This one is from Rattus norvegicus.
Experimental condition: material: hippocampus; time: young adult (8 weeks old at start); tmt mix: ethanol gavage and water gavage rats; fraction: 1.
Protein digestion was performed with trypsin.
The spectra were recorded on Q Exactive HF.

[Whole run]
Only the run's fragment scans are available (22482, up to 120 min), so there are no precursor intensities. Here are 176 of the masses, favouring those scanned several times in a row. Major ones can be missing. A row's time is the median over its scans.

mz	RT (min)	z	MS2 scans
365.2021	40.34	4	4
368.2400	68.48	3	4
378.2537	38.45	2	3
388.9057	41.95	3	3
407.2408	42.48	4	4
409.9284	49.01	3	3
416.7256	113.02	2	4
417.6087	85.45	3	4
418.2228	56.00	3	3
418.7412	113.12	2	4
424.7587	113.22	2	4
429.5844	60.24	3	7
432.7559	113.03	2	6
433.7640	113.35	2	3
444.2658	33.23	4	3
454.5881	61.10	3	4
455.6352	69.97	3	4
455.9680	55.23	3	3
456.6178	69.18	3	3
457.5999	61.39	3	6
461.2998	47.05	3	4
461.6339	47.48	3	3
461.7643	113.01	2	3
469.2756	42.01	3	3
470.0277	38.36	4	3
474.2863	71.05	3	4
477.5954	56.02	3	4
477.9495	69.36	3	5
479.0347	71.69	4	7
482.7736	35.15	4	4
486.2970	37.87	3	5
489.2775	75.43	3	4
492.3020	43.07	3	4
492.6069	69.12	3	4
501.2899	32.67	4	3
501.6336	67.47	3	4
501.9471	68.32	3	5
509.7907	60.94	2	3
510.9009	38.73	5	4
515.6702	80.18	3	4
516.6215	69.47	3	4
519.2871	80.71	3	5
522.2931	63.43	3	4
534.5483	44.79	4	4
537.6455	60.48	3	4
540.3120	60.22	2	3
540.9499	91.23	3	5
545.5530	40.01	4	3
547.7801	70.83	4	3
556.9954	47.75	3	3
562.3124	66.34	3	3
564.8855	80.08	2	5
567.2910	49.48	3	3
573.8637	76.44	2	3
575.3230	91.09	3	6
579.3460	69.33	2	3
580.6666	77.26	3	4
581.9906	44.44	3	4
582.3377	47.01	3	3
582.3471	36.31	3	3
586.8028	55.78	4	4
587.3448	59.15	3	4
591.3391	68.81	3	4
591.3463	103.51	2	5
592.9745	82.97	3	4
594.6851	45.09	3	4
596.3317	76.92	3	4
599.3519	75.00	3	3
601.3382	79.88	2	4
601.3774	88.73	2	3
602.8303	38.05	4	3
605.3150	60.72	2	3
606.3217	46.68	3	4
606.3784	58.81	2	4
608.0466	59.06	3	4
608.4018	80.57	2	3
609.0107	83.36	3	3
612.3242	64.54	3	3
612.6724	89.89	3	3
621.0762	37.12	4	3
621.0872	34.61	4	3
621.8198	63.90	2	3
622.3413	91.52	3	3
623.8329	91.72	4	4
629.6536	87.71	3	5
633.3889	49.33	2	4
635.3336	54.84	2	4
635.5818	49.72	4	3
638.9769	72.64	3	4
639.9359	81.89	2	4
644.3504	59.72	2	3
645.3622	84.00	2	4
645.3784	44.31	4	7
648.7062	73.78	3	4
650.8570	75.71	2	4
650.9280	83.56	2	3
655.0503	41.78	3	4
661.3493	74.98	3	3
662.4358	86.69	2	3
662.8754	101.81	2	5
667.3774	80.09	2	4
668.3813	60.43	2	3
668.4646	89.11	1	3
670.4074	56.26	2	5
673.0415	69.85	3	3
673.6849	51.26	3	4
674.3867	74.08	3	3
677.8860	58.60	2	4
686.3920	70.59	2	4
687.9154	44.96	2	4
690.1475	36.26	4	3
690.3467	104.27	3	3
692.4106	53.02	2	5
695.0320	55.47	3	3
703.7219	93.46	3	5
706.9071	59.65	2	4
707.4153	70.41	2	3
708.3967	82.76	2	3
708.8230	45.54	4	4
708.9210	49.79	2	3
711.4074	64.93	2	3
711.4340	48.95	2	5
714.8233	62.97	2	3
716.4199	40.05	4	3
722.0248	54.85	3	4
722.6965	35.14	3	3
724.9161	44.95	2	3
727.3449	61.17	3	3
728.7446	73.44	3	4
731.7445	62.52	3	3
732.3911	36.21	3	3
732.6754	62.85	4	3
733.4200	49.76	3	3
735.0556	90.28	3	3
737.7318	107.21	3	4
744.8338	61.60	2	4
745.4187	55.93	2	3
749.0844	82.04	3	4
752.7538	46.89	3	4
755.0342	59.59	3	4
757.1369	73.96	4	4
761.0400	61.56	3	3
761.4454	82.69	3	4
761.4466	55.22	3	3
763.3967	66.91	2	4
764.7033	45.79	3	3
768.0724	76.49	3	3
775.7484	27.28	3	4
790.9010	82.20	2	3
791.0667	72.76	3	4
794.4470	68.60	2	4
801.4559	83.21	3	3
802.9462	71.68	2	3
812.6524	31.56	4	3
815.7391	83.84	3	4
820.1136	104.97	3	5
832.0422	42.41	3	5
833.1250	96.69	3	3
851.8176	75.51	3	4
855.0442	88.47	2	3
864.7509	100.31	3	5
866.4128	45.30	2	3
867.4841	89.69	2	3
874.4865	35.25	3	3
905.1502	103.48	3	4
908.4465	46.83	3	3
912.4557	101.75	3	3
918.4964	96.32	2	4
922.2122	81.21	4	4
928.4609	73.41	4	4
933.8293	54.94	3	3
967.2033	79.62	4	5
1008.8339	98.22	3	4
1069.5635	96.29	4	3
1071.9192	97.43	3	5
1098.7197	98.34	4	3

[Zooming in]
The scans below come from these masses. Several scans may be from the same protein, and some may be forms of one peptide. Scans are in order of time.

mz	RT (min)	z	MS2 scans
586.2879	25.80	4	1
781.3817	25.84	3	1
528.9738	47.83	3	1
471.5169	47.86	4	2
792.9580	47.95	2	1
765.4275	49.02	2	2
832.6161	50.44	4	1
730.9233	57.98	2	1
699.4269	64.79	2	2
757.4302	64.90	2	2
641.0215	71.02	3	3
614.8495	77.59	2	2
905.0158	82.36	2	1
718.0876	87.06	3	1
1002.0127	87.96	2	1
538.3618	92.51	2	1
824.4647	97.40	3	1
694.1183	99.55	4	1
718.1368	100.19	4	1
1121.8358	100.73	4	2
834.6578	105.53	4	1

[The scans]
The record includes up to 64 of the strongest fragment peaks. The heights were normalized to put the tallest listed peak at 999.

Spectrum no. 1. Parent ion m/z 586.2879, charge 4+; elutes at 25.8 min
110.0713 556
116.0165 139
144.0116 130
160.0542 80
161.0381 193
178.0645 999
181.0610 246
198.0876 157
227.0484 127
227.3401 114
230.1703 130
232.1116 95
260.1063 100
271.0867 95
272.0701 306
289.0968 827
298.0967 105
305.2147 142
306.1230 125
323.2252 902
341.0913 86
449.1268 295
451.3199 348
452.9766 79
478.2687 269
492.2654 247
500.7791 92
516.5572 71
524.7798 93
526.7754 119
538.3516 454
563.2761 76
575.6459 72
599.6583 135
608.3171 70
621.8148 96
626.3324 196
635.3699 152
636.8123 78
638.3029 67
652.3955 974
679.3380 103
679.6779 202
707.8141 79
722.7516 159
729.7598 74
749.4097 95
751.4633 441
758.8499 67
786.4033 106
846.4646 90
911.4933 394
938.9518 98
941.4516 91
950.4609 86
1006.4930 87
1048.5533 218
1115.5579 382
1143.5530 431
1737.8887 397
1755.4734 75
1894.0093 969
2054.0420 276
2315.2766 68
What each peak is: 451.3199 y1; 538.3516 y2; 652.3955 y3; 751.4633 y4; 911.4933 y5; 1048.5533 y6; 524.7798 y6^2; 635.3699 y3-NH3; 786.4033 y12-H2O^2; 707.8141 b10-NH3^2; 110.0713 imm. H; 305.2147 tag ion
Match: (tmtpro)-C(cam)QC(cam)PSASAQHC(cam)VNSK(tmtpro) - highly likely, 90%
Protein: Integrin beta (Itgb8, A0ABK0L719)

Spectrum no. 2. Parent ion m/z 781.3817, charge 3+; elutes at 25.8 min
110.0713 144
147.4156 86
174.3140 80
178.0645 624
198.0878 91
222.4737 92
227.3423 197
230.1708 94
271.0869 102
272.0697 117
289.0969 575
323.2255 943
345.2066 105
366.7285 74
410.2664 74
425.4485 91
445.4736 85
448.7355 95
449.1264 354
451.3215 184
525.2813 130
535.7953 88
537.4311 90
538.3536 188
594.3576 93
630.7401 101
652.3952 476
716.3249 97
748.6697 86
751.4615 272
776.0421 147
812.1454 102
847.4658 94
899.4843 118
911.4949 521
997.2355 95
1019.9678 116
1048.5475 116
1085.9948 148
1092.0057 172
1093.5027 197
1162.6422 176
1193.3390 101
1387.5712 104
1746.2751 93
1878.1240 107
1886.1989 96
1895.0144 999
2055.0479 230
Same neutral mass as scan 1, in a different charge state and at about the same time. The peaks in common include that scan's y1, y2, y3, y4, y5 and y6.
What each peak is: 451.3215 y1; 538.3536 y2; 652.3952 y3; 751.4615 y4; 911.4949 y5; 1048.5475 y6; 716.3249 b10^2; 110.0713 imm. H
Match: (tmtpro)-C(cam)QC(cam)PSASAQHC(cam)VNSK(tmtpro) - highly likely, 90%
Protein: Integrin beta (Itgb8, A0ABK0L719)

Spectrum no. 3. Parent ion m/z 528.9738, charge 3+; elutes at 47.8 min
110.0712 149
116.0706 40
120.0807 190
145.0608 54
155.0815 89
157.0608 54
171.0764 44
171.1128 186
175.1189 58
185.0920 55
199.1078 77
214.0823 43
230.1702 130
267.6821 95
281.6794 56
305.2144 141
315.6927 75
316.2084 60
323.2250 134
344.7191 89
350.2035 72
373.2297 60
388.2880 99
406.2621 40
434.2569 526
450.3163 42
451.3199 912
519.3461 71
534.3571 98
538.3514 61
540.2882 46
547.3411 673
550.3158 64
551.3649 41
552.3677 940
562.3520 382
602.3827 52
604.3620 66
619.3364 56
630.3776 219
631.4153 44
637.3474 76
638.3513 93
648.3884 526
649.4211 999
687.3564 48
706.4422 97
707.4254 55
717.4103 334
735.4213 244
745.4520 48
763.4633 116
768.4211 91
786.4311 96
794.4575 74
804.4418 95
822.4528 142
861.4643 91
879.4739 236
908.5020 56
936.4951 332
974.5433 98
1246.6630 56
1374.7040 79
What each peak is: 451.3199 y1; 552.3677 y2; 649.4211 y3; 706.4422 y4; 763.4633 y5; 434.2569 b1; 547.3411 b2; 648.3884 b3; 735.4213 b4; 822.4528 b5; 879.4739 b6; 936.4951 b7; 534.3571 y2-H2O; 267.6821 y2-H2O^2; 631.4153 y3-H2O; 316.2084 y3-H2O^2; 344.7191 y4-H2O^2; 745.4520 y5-H2O; 373.2297 y5-H2O^2; 630.3776 b3-H2O; 717.4103 b4-H2O; 804.4418 b5-H2O; 861.4643 b6-H2O; 406.2621 a1; 519.3461 a2; 707.4254 a4; 794.4575 a5; 908.5020 a7; 145.0608 int SG; 155.0815 int GP; 171.1128 int PT-CO; 199.1078 int PT; 305.2144 tag ion
Match: (tmtpro)-ELTSSGGPTK(tmtpro) - almost certain, 99%
Protein: Nucleoporin SEH1 (rCG_46902, A6IXW2)

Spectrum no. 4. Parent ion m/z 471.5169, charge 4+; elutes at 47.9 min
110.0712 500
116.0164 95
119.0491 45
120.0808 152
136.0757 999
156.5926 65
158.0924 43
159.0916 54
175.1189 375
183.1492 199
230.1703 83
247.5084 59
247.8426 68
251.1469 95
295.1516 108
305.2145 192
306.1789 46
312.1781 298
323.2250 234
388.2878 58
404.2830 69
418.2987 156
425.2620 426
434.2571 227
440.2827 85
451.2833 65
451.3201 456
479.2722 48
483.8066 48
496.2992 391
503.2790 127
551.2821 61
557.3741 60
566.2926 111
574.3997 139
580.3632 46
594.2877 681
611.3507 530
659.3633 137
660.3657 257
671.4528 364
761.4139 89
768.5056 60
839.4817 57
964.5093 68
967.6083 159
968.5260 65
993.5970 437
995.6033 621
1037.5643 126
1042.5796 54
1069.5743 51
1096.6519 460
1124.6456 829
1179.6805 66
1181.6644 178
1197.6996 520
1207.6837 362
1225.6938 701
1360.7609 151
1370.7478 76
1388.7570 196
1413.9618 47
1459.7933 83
What each peak is: 175.1189 y1; 312.1781 y2; 156.5926 y2^2; 425.2620 y3; 496.2992 y4; 659.3633 y5; 418.2987 b1; 574.3997 b2; 671.4528 b3; 768.5056 b4; 158.0924 y1-NH3; 295.1516 y2-NH3; 479.2722 y4-NH3; 557.3741 b2-NH3; 110.0712 imm. H; 136.0757 imm. Y; 305.2145 tag ion
Match: (tmtpro)-LRPPPEETYALHR - almost certain, 99%
Protein: Atypical kinase COQ8B, mitochondrial (Coq8b, Q6AY19)

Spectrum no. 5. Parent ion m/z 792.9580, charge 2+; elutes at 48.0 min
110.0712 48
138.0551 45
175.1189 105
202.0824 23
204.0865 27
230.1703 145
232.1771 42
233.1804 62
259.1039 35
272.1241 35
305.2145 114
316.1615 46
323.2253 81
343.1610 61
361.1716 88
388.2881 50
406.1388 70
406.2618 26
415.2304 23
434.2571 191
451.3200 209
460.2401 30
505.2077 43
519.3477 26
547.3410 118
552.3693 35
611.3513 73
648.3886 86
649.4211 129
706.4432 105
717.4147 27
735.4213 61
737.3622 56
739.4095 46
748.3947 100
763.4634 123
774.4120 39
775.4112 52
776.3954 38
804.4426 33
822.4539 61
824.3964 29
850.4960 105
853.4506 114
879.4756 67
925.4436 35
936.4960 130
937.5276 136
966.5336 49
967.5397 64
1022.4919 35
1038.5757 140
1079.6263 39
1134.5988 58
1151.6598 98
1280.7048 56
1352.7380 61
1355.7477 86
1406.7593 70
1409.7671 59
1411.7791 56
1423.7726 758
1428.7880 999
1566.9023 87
Same neutral mass as scan 3, in a different charge state and at about the same time. Shared peaks include scan 3's b5, b6, b7, y1, y2, y3, y4 and y5.
What each peak is: 451.3200 y1; 552.3693 y2; 649.4211 y3; 706.4432 y4; 763.4634 y5; 850.4960 y6; 937.5276 y7; 1038.5757 y8; 1151.6598 y9; 434.2571 b1; 547.3410 b2; 648.3886 b3; 735.4213 b4; 822.4539 b5; 879.4756 b6; 936.4960 b7; 1134.5988 b9; 717.4147 b4-H2O; 804.4426 b5-H2O; 406.2618 a1; 519.3477 a2; 202.0824 int SGG; 305.2145 tag ion
Match: (tmtpro)-ELTSSGGPTK(tmtpro) - almost certain, 99%
Protein: Nucleoporin SEH1 (rCG_46902, A6IXW2)

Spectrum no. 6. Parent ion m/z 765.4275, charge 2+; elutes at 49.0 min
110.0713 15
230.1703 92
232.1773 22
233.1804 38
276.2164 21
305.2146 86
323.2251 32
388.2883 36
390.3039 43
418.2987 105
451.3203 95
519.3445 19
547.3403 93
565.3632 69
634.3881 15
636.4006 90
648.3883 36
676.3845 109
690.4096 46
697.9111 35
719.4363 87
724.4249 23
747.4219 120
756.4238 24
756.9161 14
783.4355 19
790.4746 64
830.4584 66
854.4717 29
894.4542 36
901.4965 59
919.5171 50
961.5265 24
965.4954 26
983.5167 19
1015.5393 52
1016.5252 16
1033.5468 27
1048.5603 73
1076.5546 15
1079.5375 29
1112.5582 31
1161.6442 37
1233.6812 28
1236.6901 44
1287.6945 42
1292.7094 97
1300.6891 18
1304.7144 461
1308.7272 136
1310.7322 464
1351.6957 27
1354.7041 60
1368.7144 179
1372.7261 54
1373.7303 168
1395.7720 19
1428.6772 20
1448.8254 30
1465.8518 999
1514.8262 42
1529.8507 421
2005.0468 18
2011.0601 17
What each peak is: 451.3203 y1; 565.3632 y2; 636.4006 y3; 783.4355 y4; 854.4717 y5; 983.5167 y6; 1112.5582 y7; 418.2987 b1; 547.3403 b2; 676.3845 b3; 747.4219 b4; 894.4542 b5; 965.4954 b6; 1079.5375 b7; 719.4363 y4-CH4SO; 790.4746 y5-CH4SO; 919.5171 y6-CH4SO; 1048.5603 y7-CH4SO; 830.4584 b5-CH4SO; 901.4965 b6-CH4SO; 1015.5393 b7-CH4SO; 390.3039 a1; 519.3445 a2; 648.3883 a3; 756.4238 precursor-H2O^2; 756.9161 precursor-NH3^2; 1529.8507 precursor; 305.2146 tag ion
Match: (tmtpro)-LEEAM(ox)ANK(tmtpro) - almost certain, 99%
Protein: Glutathione S-transferase omega-1 (Gsto1, Q9Z339)

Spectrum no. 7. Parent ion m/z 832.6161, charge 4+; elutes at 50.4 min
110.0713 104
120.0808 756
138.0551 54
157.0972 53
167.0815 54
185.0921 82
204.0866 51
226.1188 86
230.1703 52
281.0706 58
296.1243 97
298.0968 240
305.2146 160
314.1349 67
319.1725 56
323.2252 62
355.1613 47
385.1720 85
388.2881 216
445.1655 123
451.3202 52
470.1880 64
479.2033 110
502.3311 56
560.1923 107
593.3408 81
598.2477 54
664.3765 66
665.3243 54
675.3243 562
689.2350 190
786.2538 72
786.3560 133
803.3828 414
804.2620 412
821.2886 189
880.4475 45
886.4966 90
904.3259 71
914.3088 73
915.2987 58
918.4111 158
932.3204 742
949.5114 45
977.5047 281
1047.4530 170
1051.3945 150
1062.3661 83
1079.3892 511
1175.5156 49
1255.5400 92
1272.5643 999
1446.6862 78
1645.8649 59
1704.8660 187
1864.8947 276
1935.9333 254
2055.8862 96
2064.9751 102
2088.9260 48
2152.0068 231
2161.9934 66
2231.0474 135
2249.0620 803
What each peak is: 319.1725 y3; 479.2033 y4; 675.3243 y6; 803.3828 y7; 918.4111 y8; 1047.4530 y9; 1175.5156 y10; 1272.5643 y11; 1704.8660 y12; 1864.8947 y13; 1935.9333 y14; 2064.9751 y15; 2152.0068 y16; 2249.0620 y17; 298.0968 b2; 445.1655 b3; 560.1923 b4; 689.2350 b5; 804.2620 b6; 932.3204 b7; 1079.3892 b8; 2055.8862 b14; 786.3560 y7-NH3; 1255.5400 y11-NH3; 2231.0474 y17-H2O; 786.2538 b6-H2O; 914.3088 b7-H2O; 915.2987 b7-NH3; 1062.3661 b8-NH3; 904.3259 a7; 1051.3945 a8; 157.0972 int PS-CO; 167.0815 int PS-H2O; 185.0921 int PS; 226.1188 int PQ; 296.1243 int PSE-H2O; 314.1349 int PSE; 355.1613 int PQE; 385.1720 int PSEA; 470.1880 int PQED; 593.3408 int C(cam)K(tmtpro); 598.2477 int PQEDQ; 664.3765 int AC(cam)K(tmtpro); 977.5047 int PSEAC(cam)K(tmtpro); 110.0713 imm. H; 120.0808 imm. F; 305.2146 tag ion
Match: C(cam)HFDEDQFPSEAC(cam)K(tmtpro)PQEDQPVC(cam)SGR - almost certain, 99%
Protein: Integrin beta (Itgb8, A0ABK0L719)

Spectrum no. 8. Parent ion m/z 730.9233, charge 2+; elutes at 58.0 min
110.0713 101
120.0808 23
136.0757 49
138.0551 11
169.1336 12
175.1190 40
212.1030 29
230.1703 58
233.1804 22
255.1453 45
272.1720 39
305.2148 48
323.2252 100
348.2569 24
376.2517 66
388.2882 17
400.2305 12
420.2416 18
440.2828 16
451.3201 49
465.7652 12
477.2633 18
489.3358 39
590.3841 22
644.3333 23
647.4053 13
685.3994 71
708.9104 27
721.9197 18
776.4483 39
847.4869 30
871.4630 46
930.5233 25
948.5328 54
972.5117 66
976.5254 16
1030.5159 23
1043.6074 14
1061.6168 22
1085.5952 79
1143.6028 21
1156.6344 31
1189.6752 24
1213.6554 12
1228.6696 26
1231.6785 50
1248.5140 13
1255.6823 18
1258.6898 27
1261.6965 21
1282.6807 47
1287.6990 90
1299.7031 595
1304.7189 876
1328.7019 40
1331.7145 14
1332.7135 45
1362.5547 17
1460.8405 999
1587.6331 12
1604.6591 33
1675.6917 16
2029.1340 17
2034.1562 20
What each peak is: 175.1190 y1; 272.1720 y2; 400.2305 y3; 685.3994 y6; 871.4630 y8; 972.5117 y9; 1085.5952 y10; 376.2517 b1; 489.3358 b2; 590.3841 b3; 647.4053 b4; 776.4483 b5; 847.4869 b6; 948.5328 b7; 1061.6168 b8; 1189.6752 b9; 255.1453 y2-NH3; 930.5233 b7-H2O; 1043.6074 b8-H2O; 348.2569 a1; 721.9197 precursor-H2O^2; 1460.8405 precursor; 305.2148 tag ion
Match: (tmtpro)-ALTGEATLQPR - almost certain, 99%
Protein: Putative GTP-binding protein 6 (Gtpbp6, A0A8I5ZU18)

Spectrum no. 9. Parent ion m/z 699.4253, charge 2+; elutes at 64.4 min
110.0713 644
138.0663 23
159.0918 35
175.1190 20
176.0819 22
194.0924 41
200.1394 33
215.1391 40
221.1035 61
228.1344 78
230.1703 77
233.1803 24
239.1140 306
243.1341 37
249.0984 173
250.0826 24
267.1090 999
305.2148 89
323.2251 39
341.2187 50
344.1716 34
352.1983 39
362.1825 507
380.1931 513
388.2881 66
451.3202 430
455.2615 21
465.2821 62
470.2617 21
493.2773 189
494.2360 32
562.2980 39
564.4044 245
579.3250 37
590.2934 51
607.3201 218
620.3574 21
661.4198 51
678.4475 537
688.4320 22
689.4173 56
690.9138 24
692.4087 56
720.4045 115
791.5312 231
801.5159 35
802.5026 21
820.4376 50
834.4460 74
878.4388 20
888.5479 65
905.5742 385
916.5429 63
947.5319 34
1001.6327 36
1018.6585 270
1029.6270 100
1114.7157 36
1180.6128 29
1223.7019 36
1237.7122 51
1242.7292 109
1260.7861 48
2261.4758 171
What each peak is: 451.3202 y1; 564.4044 y2; 678.4475 y3; 791.5312 y4; 905.5742 y5; 1018.6585 y6; 1260.7861 y8; 267.1090 b2; 380.1931 b3; 493.2773 b4; 607.3201 b5; 720.4045 b6; 834.4460 b7; 947.5319 b8; 661.4198 y3-NH3; 888.5479 y5-NH3; 1001.6327 y6-NH3; 1114.7157 y7-NH3; 249.0984 b2-H2O; 362.1825 b3-H2O; 590.2934 b5-NH3; 239.1140 a2; 352.1983 a3; 465.2821 a4; 579.3250 a5; 692.4087 a6; 690.9138 precursor-NH3^2; 200.1394 int IN-CO; 215.1391 int EI-CO; 228.1344 int IN; 243.1341 int EI; 341.2187 int IIN; 455.2615 int ININ; 470.2617 int EIIN; 110.0713 imm. H; 305.2148 tag ion
Match: HEIININLK(tmtpro) - almost certain, 99%
Protein: Glutathione S-transferase omega-1 (Gsto1, Q9Z339) (or a close relative)

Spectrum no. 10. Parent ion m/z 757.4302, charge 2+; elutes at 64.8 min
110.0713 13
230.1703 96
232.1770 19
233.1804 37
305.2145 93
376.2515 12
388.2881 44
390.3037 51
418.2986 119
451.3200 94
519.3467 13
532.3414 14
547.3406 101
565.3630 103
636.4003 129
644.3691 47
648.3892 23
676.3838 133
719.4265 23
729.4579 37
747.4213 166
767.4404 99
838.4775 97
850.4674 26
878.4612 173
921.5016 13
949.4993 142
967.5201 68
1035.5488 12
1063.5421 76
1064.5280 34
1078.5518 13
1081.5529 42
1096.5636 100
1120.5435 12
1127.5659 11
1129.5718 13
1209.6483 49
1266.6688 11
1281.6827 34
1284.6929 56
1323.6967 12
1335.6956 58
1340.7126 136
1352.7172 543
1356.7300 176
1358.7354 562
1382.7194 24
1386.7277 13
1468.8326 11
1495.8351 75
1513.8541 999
Against scan 6, this peptide measures about 15.99 Da lighter. Recurring here: that scan's b1, b2, b3, b4, y1, y2 and y3. Shifted by that mass: that scan's b5 to 878.4612, b6 to 949.4993, b7 to 1063.5421, y4 to 767.4404, y5 to 838.4775.
What each peak is: 451.3200 y1; 565.3630 y2; 636.4003 y3; 767.4404 y4; 838.4775 y5; 967.5201 y6; 1096.5636 y7; 418.2986 b1; 547.3406 b2; 676.3838 b3; 747.4213 b4; 878.4612 b5; 949.4993 b6; 1063.5421 b7; 1078.5518 y7-H2O; 390.3037 a1; 519.3467 a2; 648.3892 a3; 719.4265 a4; 850.4674 a5; 921.5016 a6; 1035.5488 a7; 1513.8541 precursor; 305.2145 tag ion
Match: (tmtpro)-LEEAMANK(tmtpro) - almost certain, 99%
Protein: Glutathione S-transferase omega-1 (Gsto1, Q9Z339)

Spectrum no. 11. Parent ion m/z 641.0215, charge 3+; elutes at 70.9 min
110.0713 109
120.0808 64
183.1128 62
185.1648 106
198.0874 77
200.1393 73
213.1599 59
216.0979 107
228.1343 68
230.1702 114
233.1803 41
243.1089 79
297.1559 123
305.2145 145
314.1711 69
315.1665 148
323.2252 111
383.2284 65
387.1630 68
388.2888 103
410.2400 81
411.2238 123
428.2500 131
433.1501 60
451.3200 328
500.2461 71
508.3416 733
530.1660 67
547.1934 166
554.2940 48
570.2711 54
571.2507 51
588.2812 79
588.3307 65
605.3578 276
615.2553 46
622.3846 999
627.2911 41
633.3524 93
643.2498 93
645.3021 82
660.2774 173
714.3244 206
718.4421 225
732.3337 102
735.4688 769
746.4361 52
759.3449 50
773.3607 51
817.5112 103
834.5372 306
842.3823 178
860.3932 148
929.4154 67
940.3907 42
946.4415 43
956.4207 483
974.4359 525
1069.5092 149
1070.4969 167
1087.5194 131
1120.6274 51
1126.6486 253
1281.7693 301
What each peak is: 451.3200 y1; 508.3416 y2; 622.3846 y3; 735.4688 y4; 834.5372 y5; 216.0979 b2; 315.1665 b3; 428.2500 b4; 588.2812 b5; 645.3021 b6; 732.3337 b7; 860.3932 b8; 974.4359 b9; 1087.5194 b10; 605.3578 y3-NH3; 718.4421 y4-NH3; 817.5112 y5-NH3; 198.0874 b2-H2O; 297.1559 b3-H2O; 410.2400 b4-H2O; 411.2238 b4-NH3; 570.2711 b5-H2O; 571.2507 b5-NH3; 627.2911 b6-H2O; 714.3244 b7-H2O; 842.3823 b8-H2O; 956.4207 b9-H2O; 1069.5092 b10-H2O; 1070.4969 b10-NH3; 946.4415 a9; 185.1648 int VL-CO; 200.1393 int NI-CO; 213.1599 int VL; 228.1343 int NI; 243.1089 int QN; 387.1630 int GSQN; 433.1501 int C(cam)GSQ; 305.2145 tag ion
Match: QSVLC(cam)GSQNIVLNGK(tmtpro) - almost certain, 99%
Protein: Dynactin subunit 5 (Dctn5, A0A8I6A5Z1)

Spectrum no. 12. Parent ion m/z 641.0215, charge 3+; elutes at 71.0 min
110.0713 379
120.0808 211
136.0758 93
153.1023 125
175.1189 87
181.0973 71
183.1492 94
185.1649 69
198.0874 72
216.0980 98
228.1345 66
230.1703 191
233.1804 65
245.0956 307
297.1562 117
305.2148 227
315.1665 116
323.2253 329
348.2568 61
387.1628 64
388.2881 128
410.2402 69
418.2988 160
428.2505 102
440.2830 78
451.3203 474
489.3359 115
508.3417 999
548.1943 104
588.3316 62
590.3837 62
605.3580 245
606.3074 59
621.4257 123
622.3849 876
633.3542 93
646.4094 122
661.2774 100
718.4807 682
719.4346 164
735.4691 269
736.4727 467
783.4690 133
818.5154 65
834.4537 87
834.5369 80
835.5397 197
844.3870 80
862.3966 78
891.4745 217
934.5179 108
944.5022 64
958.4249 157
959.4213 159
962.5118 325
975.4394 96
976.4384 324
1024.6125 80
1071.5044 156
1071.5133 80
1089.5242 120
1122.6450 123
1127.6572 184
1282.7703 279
Same precursor as scan 11 and at about the same time. Shared peaks include scan 11's b2, b3, b4, y1, y2, y3, y4 and y5.
What each peak is: 451.3203 y1; 508.3417 y2; 622.3849 y3; 735.4691 y4; 834.5369 y5; 216.0980 b2; 315.1665 b3; 428.2505 b4; 605.3580 y3-NH3; 198.0874 b2-H2O; 297.1562 b3-H2O; 410.2402 b4-H2O; 387.1628 int GSQN; 305.2148 tag ion
Match: QSVLC(cam)GSQNIVLNGK(tmtpro) - almost certain, 99%
Protein: Dynactin subunit 5 (Dctn5, A0A8I6A5Z1)

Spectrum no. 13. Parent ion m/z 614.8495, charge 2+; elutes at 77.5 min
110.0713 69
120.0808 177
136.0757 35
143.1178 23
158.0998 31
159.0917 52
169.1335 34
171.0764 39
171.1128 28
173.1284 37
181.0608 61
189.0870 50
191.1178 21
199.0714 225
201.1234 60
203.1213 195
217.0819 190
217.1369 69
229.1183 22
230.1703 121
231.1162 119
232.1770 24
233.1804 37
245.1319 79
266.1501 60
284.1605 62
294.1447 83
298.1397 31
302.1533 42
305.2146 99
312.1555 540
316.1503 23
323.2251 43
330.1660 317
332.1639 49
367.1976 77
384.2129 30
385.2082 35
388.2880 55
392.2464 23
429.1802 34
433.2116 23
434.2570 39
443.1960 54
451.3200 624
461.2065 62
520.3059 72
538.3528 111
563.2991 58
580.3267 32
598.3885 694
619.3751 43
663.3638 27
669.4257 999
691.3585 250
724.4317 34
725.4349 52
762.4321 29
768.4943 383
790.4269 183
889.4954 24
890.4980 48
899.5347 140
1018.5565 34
What each peak is: 451.3200 y1; 598.3885 y2; 669.4257 y3; 768.4943 y4; 899.5347 y5; 217.0819 b2; 330.1660 b3; 461.2065 b4; 199.0714 b2-H2O; 312.1555 b3-H2O; 443.1960 b4-H2O; 189.0870 a2; 433.2116 a4; 143.1178 int VA-CO; 171.1128 int VA; 173.1284 int SI-CO; 201.1234 int SI; 203.1213 int MV-CO; 217.1369 int IM-CO; 231.1162 int MV; 245.1319 int IM; 302.1533 int MVA; 332.1639 int SIM; 120.0808 imm. F; 305.2146 tag ion
Match: ESIMVAFK(tmtpro) - almost certain, 99%
Protein: Aquaporin-4 (Aqp4, P47863)

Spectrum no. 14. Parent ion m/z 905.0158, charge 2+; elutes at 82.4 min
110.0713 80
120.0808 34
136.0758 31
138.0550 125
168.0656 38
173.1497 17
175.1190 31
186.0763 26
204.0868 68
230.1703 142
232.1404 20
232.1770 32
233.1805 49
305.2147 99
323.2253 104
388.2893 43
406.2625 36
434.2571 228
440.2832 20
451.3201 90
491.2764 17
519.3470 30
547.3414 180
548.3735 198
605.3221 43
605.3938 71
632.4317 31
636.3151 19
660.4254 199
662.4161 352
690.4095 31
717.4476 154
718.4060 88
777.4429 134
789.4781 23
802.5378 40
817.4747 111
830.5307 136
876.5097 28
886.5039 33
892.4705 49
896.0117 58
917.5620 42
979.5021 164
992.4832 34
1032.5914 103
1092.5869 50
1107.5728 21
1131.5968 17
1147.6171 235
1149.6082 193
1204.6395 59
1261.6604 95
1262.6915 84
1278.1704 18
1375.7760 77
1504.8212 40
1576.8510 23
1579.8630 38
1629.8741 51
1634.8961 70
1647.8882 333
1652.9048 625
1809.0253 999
What each peak is: 451.3201 y1; 548.3735 y2; 605.3938 y3; 662.4161 y4; 777.4429 y5; 892.4705 y6; 979.5021 y7; 1092.5869 y8; 1149.6082 y9; 1262.6915 y10; 1375.7760 y11; 434.2571 b1; 547.3414 b2; 660.4254 b3; 717.4476 b4; 830.5307 b5; 917.5620 b6; 1032.5914 b7; 1147.6171 b8; 1204.6395 b9; 1261.6604 b10; 1131.5968 y9-H2O; 406.2625 a1; 519.3470 a2; 632.4317 a3; 802.5378 a5; 896.0117 precursor-H2O^2; 1809.0253 precursor; 305.2147 tag ion
Match: (tmtpro)-ELLGLSDDGGPK(tmtpro) - almost certain, 99%
Protein: GTPase activating Rap/RanGAP domain-like 3 (Garnl3, A0A8I5ZUD1)

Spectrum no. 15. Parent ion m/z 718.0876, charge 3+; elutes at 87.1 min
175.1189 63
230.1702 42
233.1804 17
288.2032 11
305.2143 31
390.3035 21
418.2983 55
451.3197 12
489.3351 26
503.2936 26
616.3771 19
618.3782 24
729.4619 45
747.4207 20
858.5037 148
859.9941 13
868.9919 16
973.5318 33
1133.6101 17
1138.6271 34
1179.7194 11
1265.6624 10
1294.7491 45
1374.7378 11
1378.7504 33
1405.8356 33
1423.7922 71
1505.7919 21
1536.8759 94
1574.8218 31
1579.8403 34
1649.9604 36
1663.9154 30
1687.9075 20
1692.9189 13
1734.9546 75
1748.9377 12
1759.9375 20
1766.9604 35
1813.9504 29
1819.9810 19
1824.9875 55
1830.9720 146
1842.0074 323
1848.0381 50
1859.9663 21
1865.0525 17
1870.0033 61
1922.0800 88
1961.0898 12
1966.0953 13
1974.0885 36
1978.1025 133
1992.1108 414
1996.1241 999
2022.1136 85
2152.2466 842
What each peak is: 175.1189 y1; 288.2032 y2; 503.2936 y4; 616.3771 y5; 729.4619 y6; 858.5037 y7; 973.5318 y8; 1405.8356 y9; 1663.9154 y11; 1734.9546 y12; 418.2983 b1; 489.3351 b2; 618.3782 b3; 747.4207 b4; 1179.7194 b5; 1294.7491 b6; 1423.7922 b7; 1536.8759 b8; 1649.9604 b9; 868.9919 b10^2; 1865.0525 b11; 859.9941 b10-H2O^2; 1848.0381 b11-NH3; 390.3035 a1; 2152.2466 precursor; 305.2143 tag ion
Match: (tmtpro)-LAEEK(tmtpro)DELLSQIR - almost certain, 99%
Protein: Leucine-rich repeat flightless-interacting protein 2 (Lrrfip2, Q4V7E8)

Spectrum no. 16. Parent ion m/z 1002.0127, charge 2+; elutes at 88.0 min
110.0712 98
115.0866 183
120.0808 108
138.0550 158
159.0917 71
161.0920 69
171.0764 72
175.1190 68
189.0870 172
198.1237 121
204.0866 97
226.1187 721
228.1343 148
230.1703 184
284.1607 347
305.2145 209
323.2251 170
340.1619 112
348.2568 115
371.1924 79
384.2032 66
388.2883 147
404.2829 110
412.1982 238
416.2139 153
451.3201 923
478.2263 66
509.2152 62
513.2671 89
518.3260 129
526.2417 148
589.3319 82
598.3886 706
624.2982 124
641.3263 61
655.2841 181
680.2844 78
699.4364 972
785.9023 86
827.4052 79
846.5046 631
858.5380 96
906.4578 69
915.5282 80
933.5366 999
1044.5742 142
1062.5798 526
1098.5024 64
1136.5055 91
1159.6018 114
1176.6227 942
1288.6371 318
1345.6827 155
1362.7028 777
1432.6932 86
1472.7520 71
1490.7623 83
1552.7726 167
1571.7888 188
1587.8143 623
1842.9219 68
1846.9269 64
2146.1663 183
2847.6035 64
What each peak is: no assignments
Match: none found

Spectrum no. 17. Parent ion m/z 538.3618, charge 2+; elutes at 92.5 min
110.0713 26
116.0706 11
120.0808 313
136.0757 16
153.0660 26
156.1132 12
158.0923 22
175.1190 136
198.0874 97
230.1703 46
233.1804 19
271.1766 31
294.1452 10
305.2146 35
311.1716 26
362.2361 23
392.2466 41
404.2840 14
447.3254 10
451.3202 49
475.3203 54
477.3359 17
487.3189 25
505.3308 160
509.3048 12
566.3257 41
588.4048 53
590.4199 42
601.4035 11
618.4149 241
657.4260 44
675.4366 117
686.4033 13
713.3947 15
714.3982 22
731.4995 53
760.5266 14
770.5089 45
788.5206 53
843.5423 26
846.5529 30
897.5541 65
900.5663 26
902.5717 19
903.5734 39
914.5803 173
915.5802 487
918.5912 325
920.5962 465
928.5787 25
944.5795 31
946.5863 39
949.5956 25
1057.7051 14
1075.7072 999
What each peak is: no assignments
Match: no reliable match

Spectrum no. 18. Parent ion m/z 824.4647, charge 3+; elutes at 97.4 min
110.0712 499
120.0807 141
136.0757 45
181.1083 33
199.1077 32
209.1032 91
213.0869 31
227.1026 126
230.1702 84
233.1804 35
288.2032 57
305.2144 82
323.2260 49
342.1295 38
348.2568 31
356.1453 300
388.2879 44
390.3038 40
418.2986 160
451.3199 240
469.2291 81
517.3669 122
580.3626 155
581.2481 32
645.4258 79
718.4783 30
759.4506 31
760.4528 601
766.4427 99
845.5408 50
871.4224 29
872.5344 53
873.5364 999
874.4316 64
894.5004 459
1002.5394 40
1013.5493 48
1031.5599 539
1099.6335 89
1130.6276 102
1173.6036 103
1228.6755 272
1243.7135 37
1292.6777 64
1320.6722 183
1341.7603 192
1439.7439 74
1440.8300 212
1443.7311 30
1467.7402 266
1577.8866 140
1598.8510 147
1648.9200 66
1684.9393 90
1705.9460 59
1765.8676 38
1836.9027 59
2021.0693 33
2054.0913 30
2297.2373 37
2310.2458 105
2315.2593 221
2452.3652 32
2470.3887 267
What each peak is: 451.3199 y1; 580.3626 y2; 766.4427 y3; 894.5004 y5; 1031.5599 y6; 1130.6276 y7; 1243.7135 y8; 1598.8510 y11; 2054.0913 y15; 418.2986 b1; 517.3669 b2; 645.4258 b3; 760.4528 b4; 873.5364 b5; 1099.6335 b7; 1228.6755 b8; 1341.7603 b9; 1440.8300 b10; 1577.8866 b11; 1648.9200 b12; 1705.9460 b13; 2021.0693 b15; 1013.5493 y6-H2O; 390.3038 a1; 845.5408 a5; 181.1083 int HA-CO; 199.1077 int PE-CO; 209.1032 int HA; 227.1026 int PE; 356.1453 int PEE; 469.2291 int LPEE; 110.0712 imm. H; 305.2144 tag ion
Match: (tmtpro)-LVQDLPEELVHAGWEK(tmtpro) - almost certain, 99%
Protein: mRNA (2'-O-methyladenosine-N(6)-)-methyltransferase (Pcif1, A6JXC6)

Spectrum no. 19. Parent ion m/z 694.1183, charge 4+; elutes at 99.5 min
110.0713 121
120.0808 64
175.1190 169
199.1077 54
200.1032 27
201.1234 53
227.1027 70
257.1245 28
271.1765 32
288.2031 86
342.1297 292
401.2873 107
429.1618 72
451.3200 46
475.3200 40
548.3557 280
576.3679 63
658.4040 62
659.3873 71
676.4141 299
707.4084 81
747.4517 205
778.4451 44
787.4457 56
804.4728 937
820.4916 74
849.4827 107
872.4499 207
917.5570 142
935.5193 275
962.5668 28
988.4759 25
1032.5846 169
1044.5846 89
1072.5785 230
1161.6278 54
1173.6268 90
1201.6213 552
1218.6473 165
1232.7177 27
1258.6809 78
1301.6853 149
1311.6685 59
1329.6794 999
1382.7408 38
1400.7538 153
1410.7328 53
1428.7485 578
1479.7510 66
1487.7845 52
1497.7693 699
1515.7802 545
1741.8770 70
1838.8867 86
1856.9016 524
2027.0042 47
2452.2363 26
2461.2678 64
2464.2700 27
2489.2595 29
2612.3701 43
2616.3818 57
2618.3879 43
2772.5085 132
What each peak is: 175.1190 y1; 288.2031 y2; 401.2873 y3; 548.3557 y4; 676.4141 y5; 747.4517 y6; 804.4728 y7; 917.5570 y8; 1032.5846 y9; 1161.6278 y10; 1258.6809 y11; 475.3200 b2; 576.3679 b3; 707.4084 b4; 820.4916 b5; 935.5193 b6; 1072.5785 b7; 1201.6213 b8; 1329.6794 b9; 1428.7485 b10; 1515.7802 b11; 1741.8770 b13; 1856.9016 b14; 2027.0042 b16; 271.1765 y2-NH3; 659.3873 y5-NH3; 787.4457 y7-NH3; 1311.6685 b9-H2O; 1410.7328 b10-H2O; 1497.7693 b11-H2O; 1838.8867 b14-H2O; 1044.5846 a7; 1173.6268 a8; 1301.6853 a9; 1400.7538 a10; 1487.7845 a11; 199.1077 int PE-CO; 200.1032 int AQ; 227.1027 int PE; 257.1245 int GAQ; 342.1297 int PED; 429.1618 int SPED; 110.0713 imm. H; 120.0808 imm. F
Match: (tmtpro)-GLTMLDHEQVSPEDLGAQFLIR - almost certain, 99%
Protein: SUMO-activating enzyme subunit 1 (Sae1, Q6AXQ0)

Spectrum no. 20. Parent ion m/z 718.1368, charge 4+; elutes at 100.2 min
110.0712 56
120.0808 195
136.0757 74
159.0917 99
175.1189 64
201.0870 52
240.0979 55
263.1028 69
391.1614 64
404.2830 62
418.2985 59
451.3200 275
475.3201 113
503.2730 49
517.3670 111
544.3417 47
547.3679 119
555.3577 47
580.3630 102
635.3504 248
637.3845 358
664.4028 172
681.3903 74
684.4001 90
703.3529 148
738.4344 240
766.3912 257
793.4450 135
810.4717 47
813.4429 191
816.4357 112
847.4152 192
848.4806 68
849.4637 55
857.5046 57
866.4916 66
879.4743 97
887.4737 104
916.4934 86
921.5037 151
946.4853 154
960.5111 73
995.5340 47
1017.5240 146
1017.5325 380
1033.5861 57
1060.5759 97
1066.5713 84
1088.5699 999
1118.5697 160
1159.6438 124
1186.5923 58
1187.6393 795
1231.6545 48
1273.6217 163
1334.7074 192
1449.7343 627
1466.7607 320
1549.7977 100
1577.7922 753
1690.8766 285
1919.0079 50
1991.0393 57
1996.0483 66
What each peak is: 451.3200 y1; 580.3630 y2; 637.3845 y3; 738.4344 y4; 866.4916 y5; 995.5340 y6; 1066.5713 y7; 418.2985 b1; 555.3577 b2; 684.4001 b3; 813.4429 b4; 960.5111 b5; 1017.5325 b6; 1088.5699 b7; 1187.6393 b8; 1334.7074 b9; 1449.7343 b10; 1577.7922 b11; 1690.8766 b12; 848.4806 y5-H2O; 849.4637 y5-NH3; 1060.5759 a7; 1159.6438 a8; 1549.7977 a11; 201.0870 int AE; 263.1028 int FD; 391.1614 int FDQ; 110.0712 imm. H; 120.0808 imm. F
Match: (tmtpro)-IHEEFGAVFDQLIAEQTGEK(tmtpro) - almost certain, 99%
Protein: TIAM Rac1 associated GEF 1 (Tiam1, A0ABK0LCY7)

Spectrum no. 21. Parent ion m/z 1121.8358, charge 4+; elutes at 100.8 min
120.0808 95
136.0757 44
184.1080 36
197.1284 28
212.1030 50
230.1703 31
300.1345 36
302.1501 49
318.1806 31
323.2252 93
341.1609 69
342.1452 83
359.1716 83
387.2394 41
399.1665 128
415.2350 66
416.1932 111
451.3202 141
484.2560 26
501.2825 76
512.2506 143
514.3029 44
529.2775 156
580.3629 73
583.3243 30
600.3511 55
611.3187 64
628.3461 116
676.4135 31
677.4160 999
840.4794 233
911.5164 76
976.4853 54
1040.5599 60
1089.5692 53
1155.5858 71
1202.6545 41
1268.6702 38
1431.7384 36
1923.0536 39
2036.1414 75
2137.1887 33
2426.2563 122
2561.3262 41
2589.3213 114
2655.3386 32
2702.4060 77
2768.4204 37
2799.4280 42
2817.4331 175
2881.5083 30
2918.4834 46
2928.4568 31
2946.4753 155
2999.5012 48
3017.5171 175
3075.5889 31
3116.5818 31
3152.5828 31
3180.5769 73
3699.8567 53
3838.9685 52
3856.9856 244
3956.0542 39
What each peak is: 451.3202 y1; 580.3629 y2; 677.4160 y3; 840.4794 y4; 911.5164 y5; 1040.5599 y6; 1155.5858 y7; 1268.6702 y8; 1431.7384 y9; 302.1501 int PFG; 318.1806 int FGL; 415.2350 int PFGL; 514.3029 int PFGLV; 120.0808 imm. F; 136.0757 imm. Y
Match: (tmtpro)-NPFGLVPVLENTQGHLITESVITC(cam)EYLDEAYPEK(tmtpro) - highly likely, 90%
Protein: Glutathione S-transferase omega-1 (Gsto1, Q9Z339)

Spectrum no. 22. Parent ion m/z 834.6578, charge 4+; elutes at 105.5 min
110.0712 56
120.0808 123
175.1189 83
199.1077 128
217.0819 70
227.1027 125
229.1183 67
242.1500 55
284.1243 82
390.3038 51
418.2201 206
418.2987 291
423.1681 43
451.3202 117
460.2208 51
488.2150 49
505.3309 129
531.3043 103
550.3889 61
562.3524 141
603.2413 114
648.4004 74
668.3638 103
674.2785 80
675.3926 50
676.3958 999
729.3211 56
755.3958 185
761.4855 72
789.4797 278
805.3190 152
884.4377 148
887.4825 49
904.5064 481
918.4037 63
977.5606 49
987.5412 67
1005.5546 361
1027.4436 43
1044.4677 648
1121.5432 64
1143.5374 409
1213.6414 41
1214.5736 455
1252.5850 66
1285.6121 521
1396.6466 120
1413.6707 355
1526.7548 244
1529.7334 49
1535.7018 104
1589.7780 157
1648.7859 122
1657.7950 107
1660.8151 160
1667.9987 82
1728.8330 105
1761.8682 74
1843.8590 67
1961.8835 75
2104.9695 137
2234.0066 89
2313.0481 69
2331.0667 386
What each peak is: 175.1189 y1; 418.2201 y3; 531.3043 y4; 668.3638 y5; 755.3958 y6; 884.4377 y7; 1044.4677 y8; 1143.5374 y9; 1214.5736 y10; 1285.6121 y11; 1413.6707 y12; 1526.7548 y13; 1657.7950 y14; 1728.8330 y15; 1843.8590 y16; 2104.9695 y19; 2234.0066 y20; 2331.0667 y21; 418.2987 b1; 505.3309 b2; 562.3524 b3; 676.3958 b4; 789.4797 b5; 904.5064 b6; 1005.5546 b7; 1027.4436 y8-NH3; 1396.6466 y12-NH3; 2313.0481 y21-H2O; 887.4825 b6-NH3; 987.5412 b7-H2O; 1213.6414 b9-H2O; 1589.7780 b13-H2O; 1660.8151 b14-H2O; 390.3038 a1; 648.4004 a4; 761.4855 a5; 977.5606 a7; 199.1077 int TP; 217.0819 int DT; 227.1027 int PE; 229.1183 int ID; 242.1500 int LQ; 284.1243 int PEG; 488.2150 int PEGGF; 603.2413 int PEGGFD; 110.0712 imm. H; 120.0808 imm. F
Match: (tmtpro)-ISGNIDTPEGGFDAMLQAAVC(cam)ESHIGWR - almost certain, 99%
Protein: Integrin beta (Itgb8, A0ABK0L719)

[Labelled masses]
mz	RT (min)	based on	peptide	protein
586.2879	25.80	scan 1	(tmtpro)-C(cam)QC(cam)PSASAQHC(cam)VNSK(tmtpro)	Itgb8
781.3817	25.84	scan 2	(tmtpro)-C(cam)QC(cam)PSASAQHC(cam)VNSK(tmtpro)	Itgb8
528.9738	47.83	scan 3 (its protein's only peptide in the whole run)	(tmtpro)-ELTSSGGPTK(tmtpro)	Nucleoporin SEH1 (A6IXW2) (rests on one peptide)
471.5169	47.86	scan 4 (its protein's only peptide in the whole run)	(tmtpro)-LRPPPEETYALHR	Coq8b (rests on one peptide)
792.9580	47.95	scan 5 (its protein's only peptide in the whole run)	(tmtpro)-ELTSSGGPTK(tmtpro)	Nucleoporin SEH1 (A6IXW2) (rests on one peptide)
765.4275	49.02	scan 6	(tmtpro)-LEEAM(ox)ANK(tmtpro)	Gsto1
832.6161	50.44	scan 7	C(cam)HFDEDQFPSEAC(cam)K(tmtpro)PQEDQPVC(cam)SGR	Itgb8
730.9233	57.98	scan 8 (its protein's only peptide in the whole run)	(tmtpro)-ALTGEATLQPR	Gtpbp6 (rests on one peptide)
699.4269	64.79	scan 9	HEIININLK(tmtpro)	Gsto1 (or a close relative)
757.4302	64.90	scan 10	(tmtpro)-LEEAMANK(tmtpro)	Gsto1
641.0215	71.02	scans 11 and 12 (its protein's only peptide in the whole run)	QSVLC(cam)GSQNIVLNGK(tmtpro)	Dctn5 (rests on one peptide)
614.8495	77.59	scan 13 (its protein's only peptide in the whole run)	ESIMVAFK(tmtpro)	Aqp4 (rests on one peptide)
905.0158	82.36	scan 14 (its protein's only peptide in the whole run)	(tmtpro)-ELLGLSDDGGPK(tmtpro)	Garnl3 (rests on one peptide)
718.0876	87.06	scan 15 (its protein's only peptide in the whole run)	(tmtpro)-LAEEK(tmtpro)DELLSQIR	Lrrfip2 (rests on one peptide)
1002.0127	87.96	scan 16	no label	-
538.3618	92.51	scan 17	no label	-
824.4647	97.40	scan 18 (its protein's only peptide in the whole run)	(tmtpro)-LVQDLPEELVHAGWEK(tmtpro)	Pcif1 (rests on one peptide)
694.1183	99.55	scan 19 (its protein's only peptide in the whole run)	(tmtpro)-GLTMLDHEQVSPEDLGAQFLIR	Sae1 (rests on one peptide)
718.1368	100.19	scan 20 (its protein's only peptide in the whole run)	(tmtpro)-IHEEFGAVFDQLIAEQTGEK(tmtpro)	Tiam1 (rests on one peptide)
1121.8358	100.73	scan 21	(tmtpro)-NPFGLVPVLENTQGHLITESVITC(cam)EYLDEAYPEK(tmtpro)	Gsto1
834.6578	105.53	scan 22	(tmtpro)-ISGNIDTPEGGFDAMLQAAVC(cam)ESHIGWR	Itgb8

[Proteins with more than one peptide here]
- Scans 1, 2, 7 and 22: 3 peptides of Integrin beta (Itgb8, A0ABK0L719). These scans cover residues 246-273, 498-522 and 582-596 of its 825 residues.
- Scans 6, 9, 10 and 21: 3 peptides of Glutathione S-transferase omega-1 (Gsto1, Q9Z339). These scans cover residues 49-57, 67-100 and 153-160 of its 241 residues. 1 of the peptides could also come from a close relative.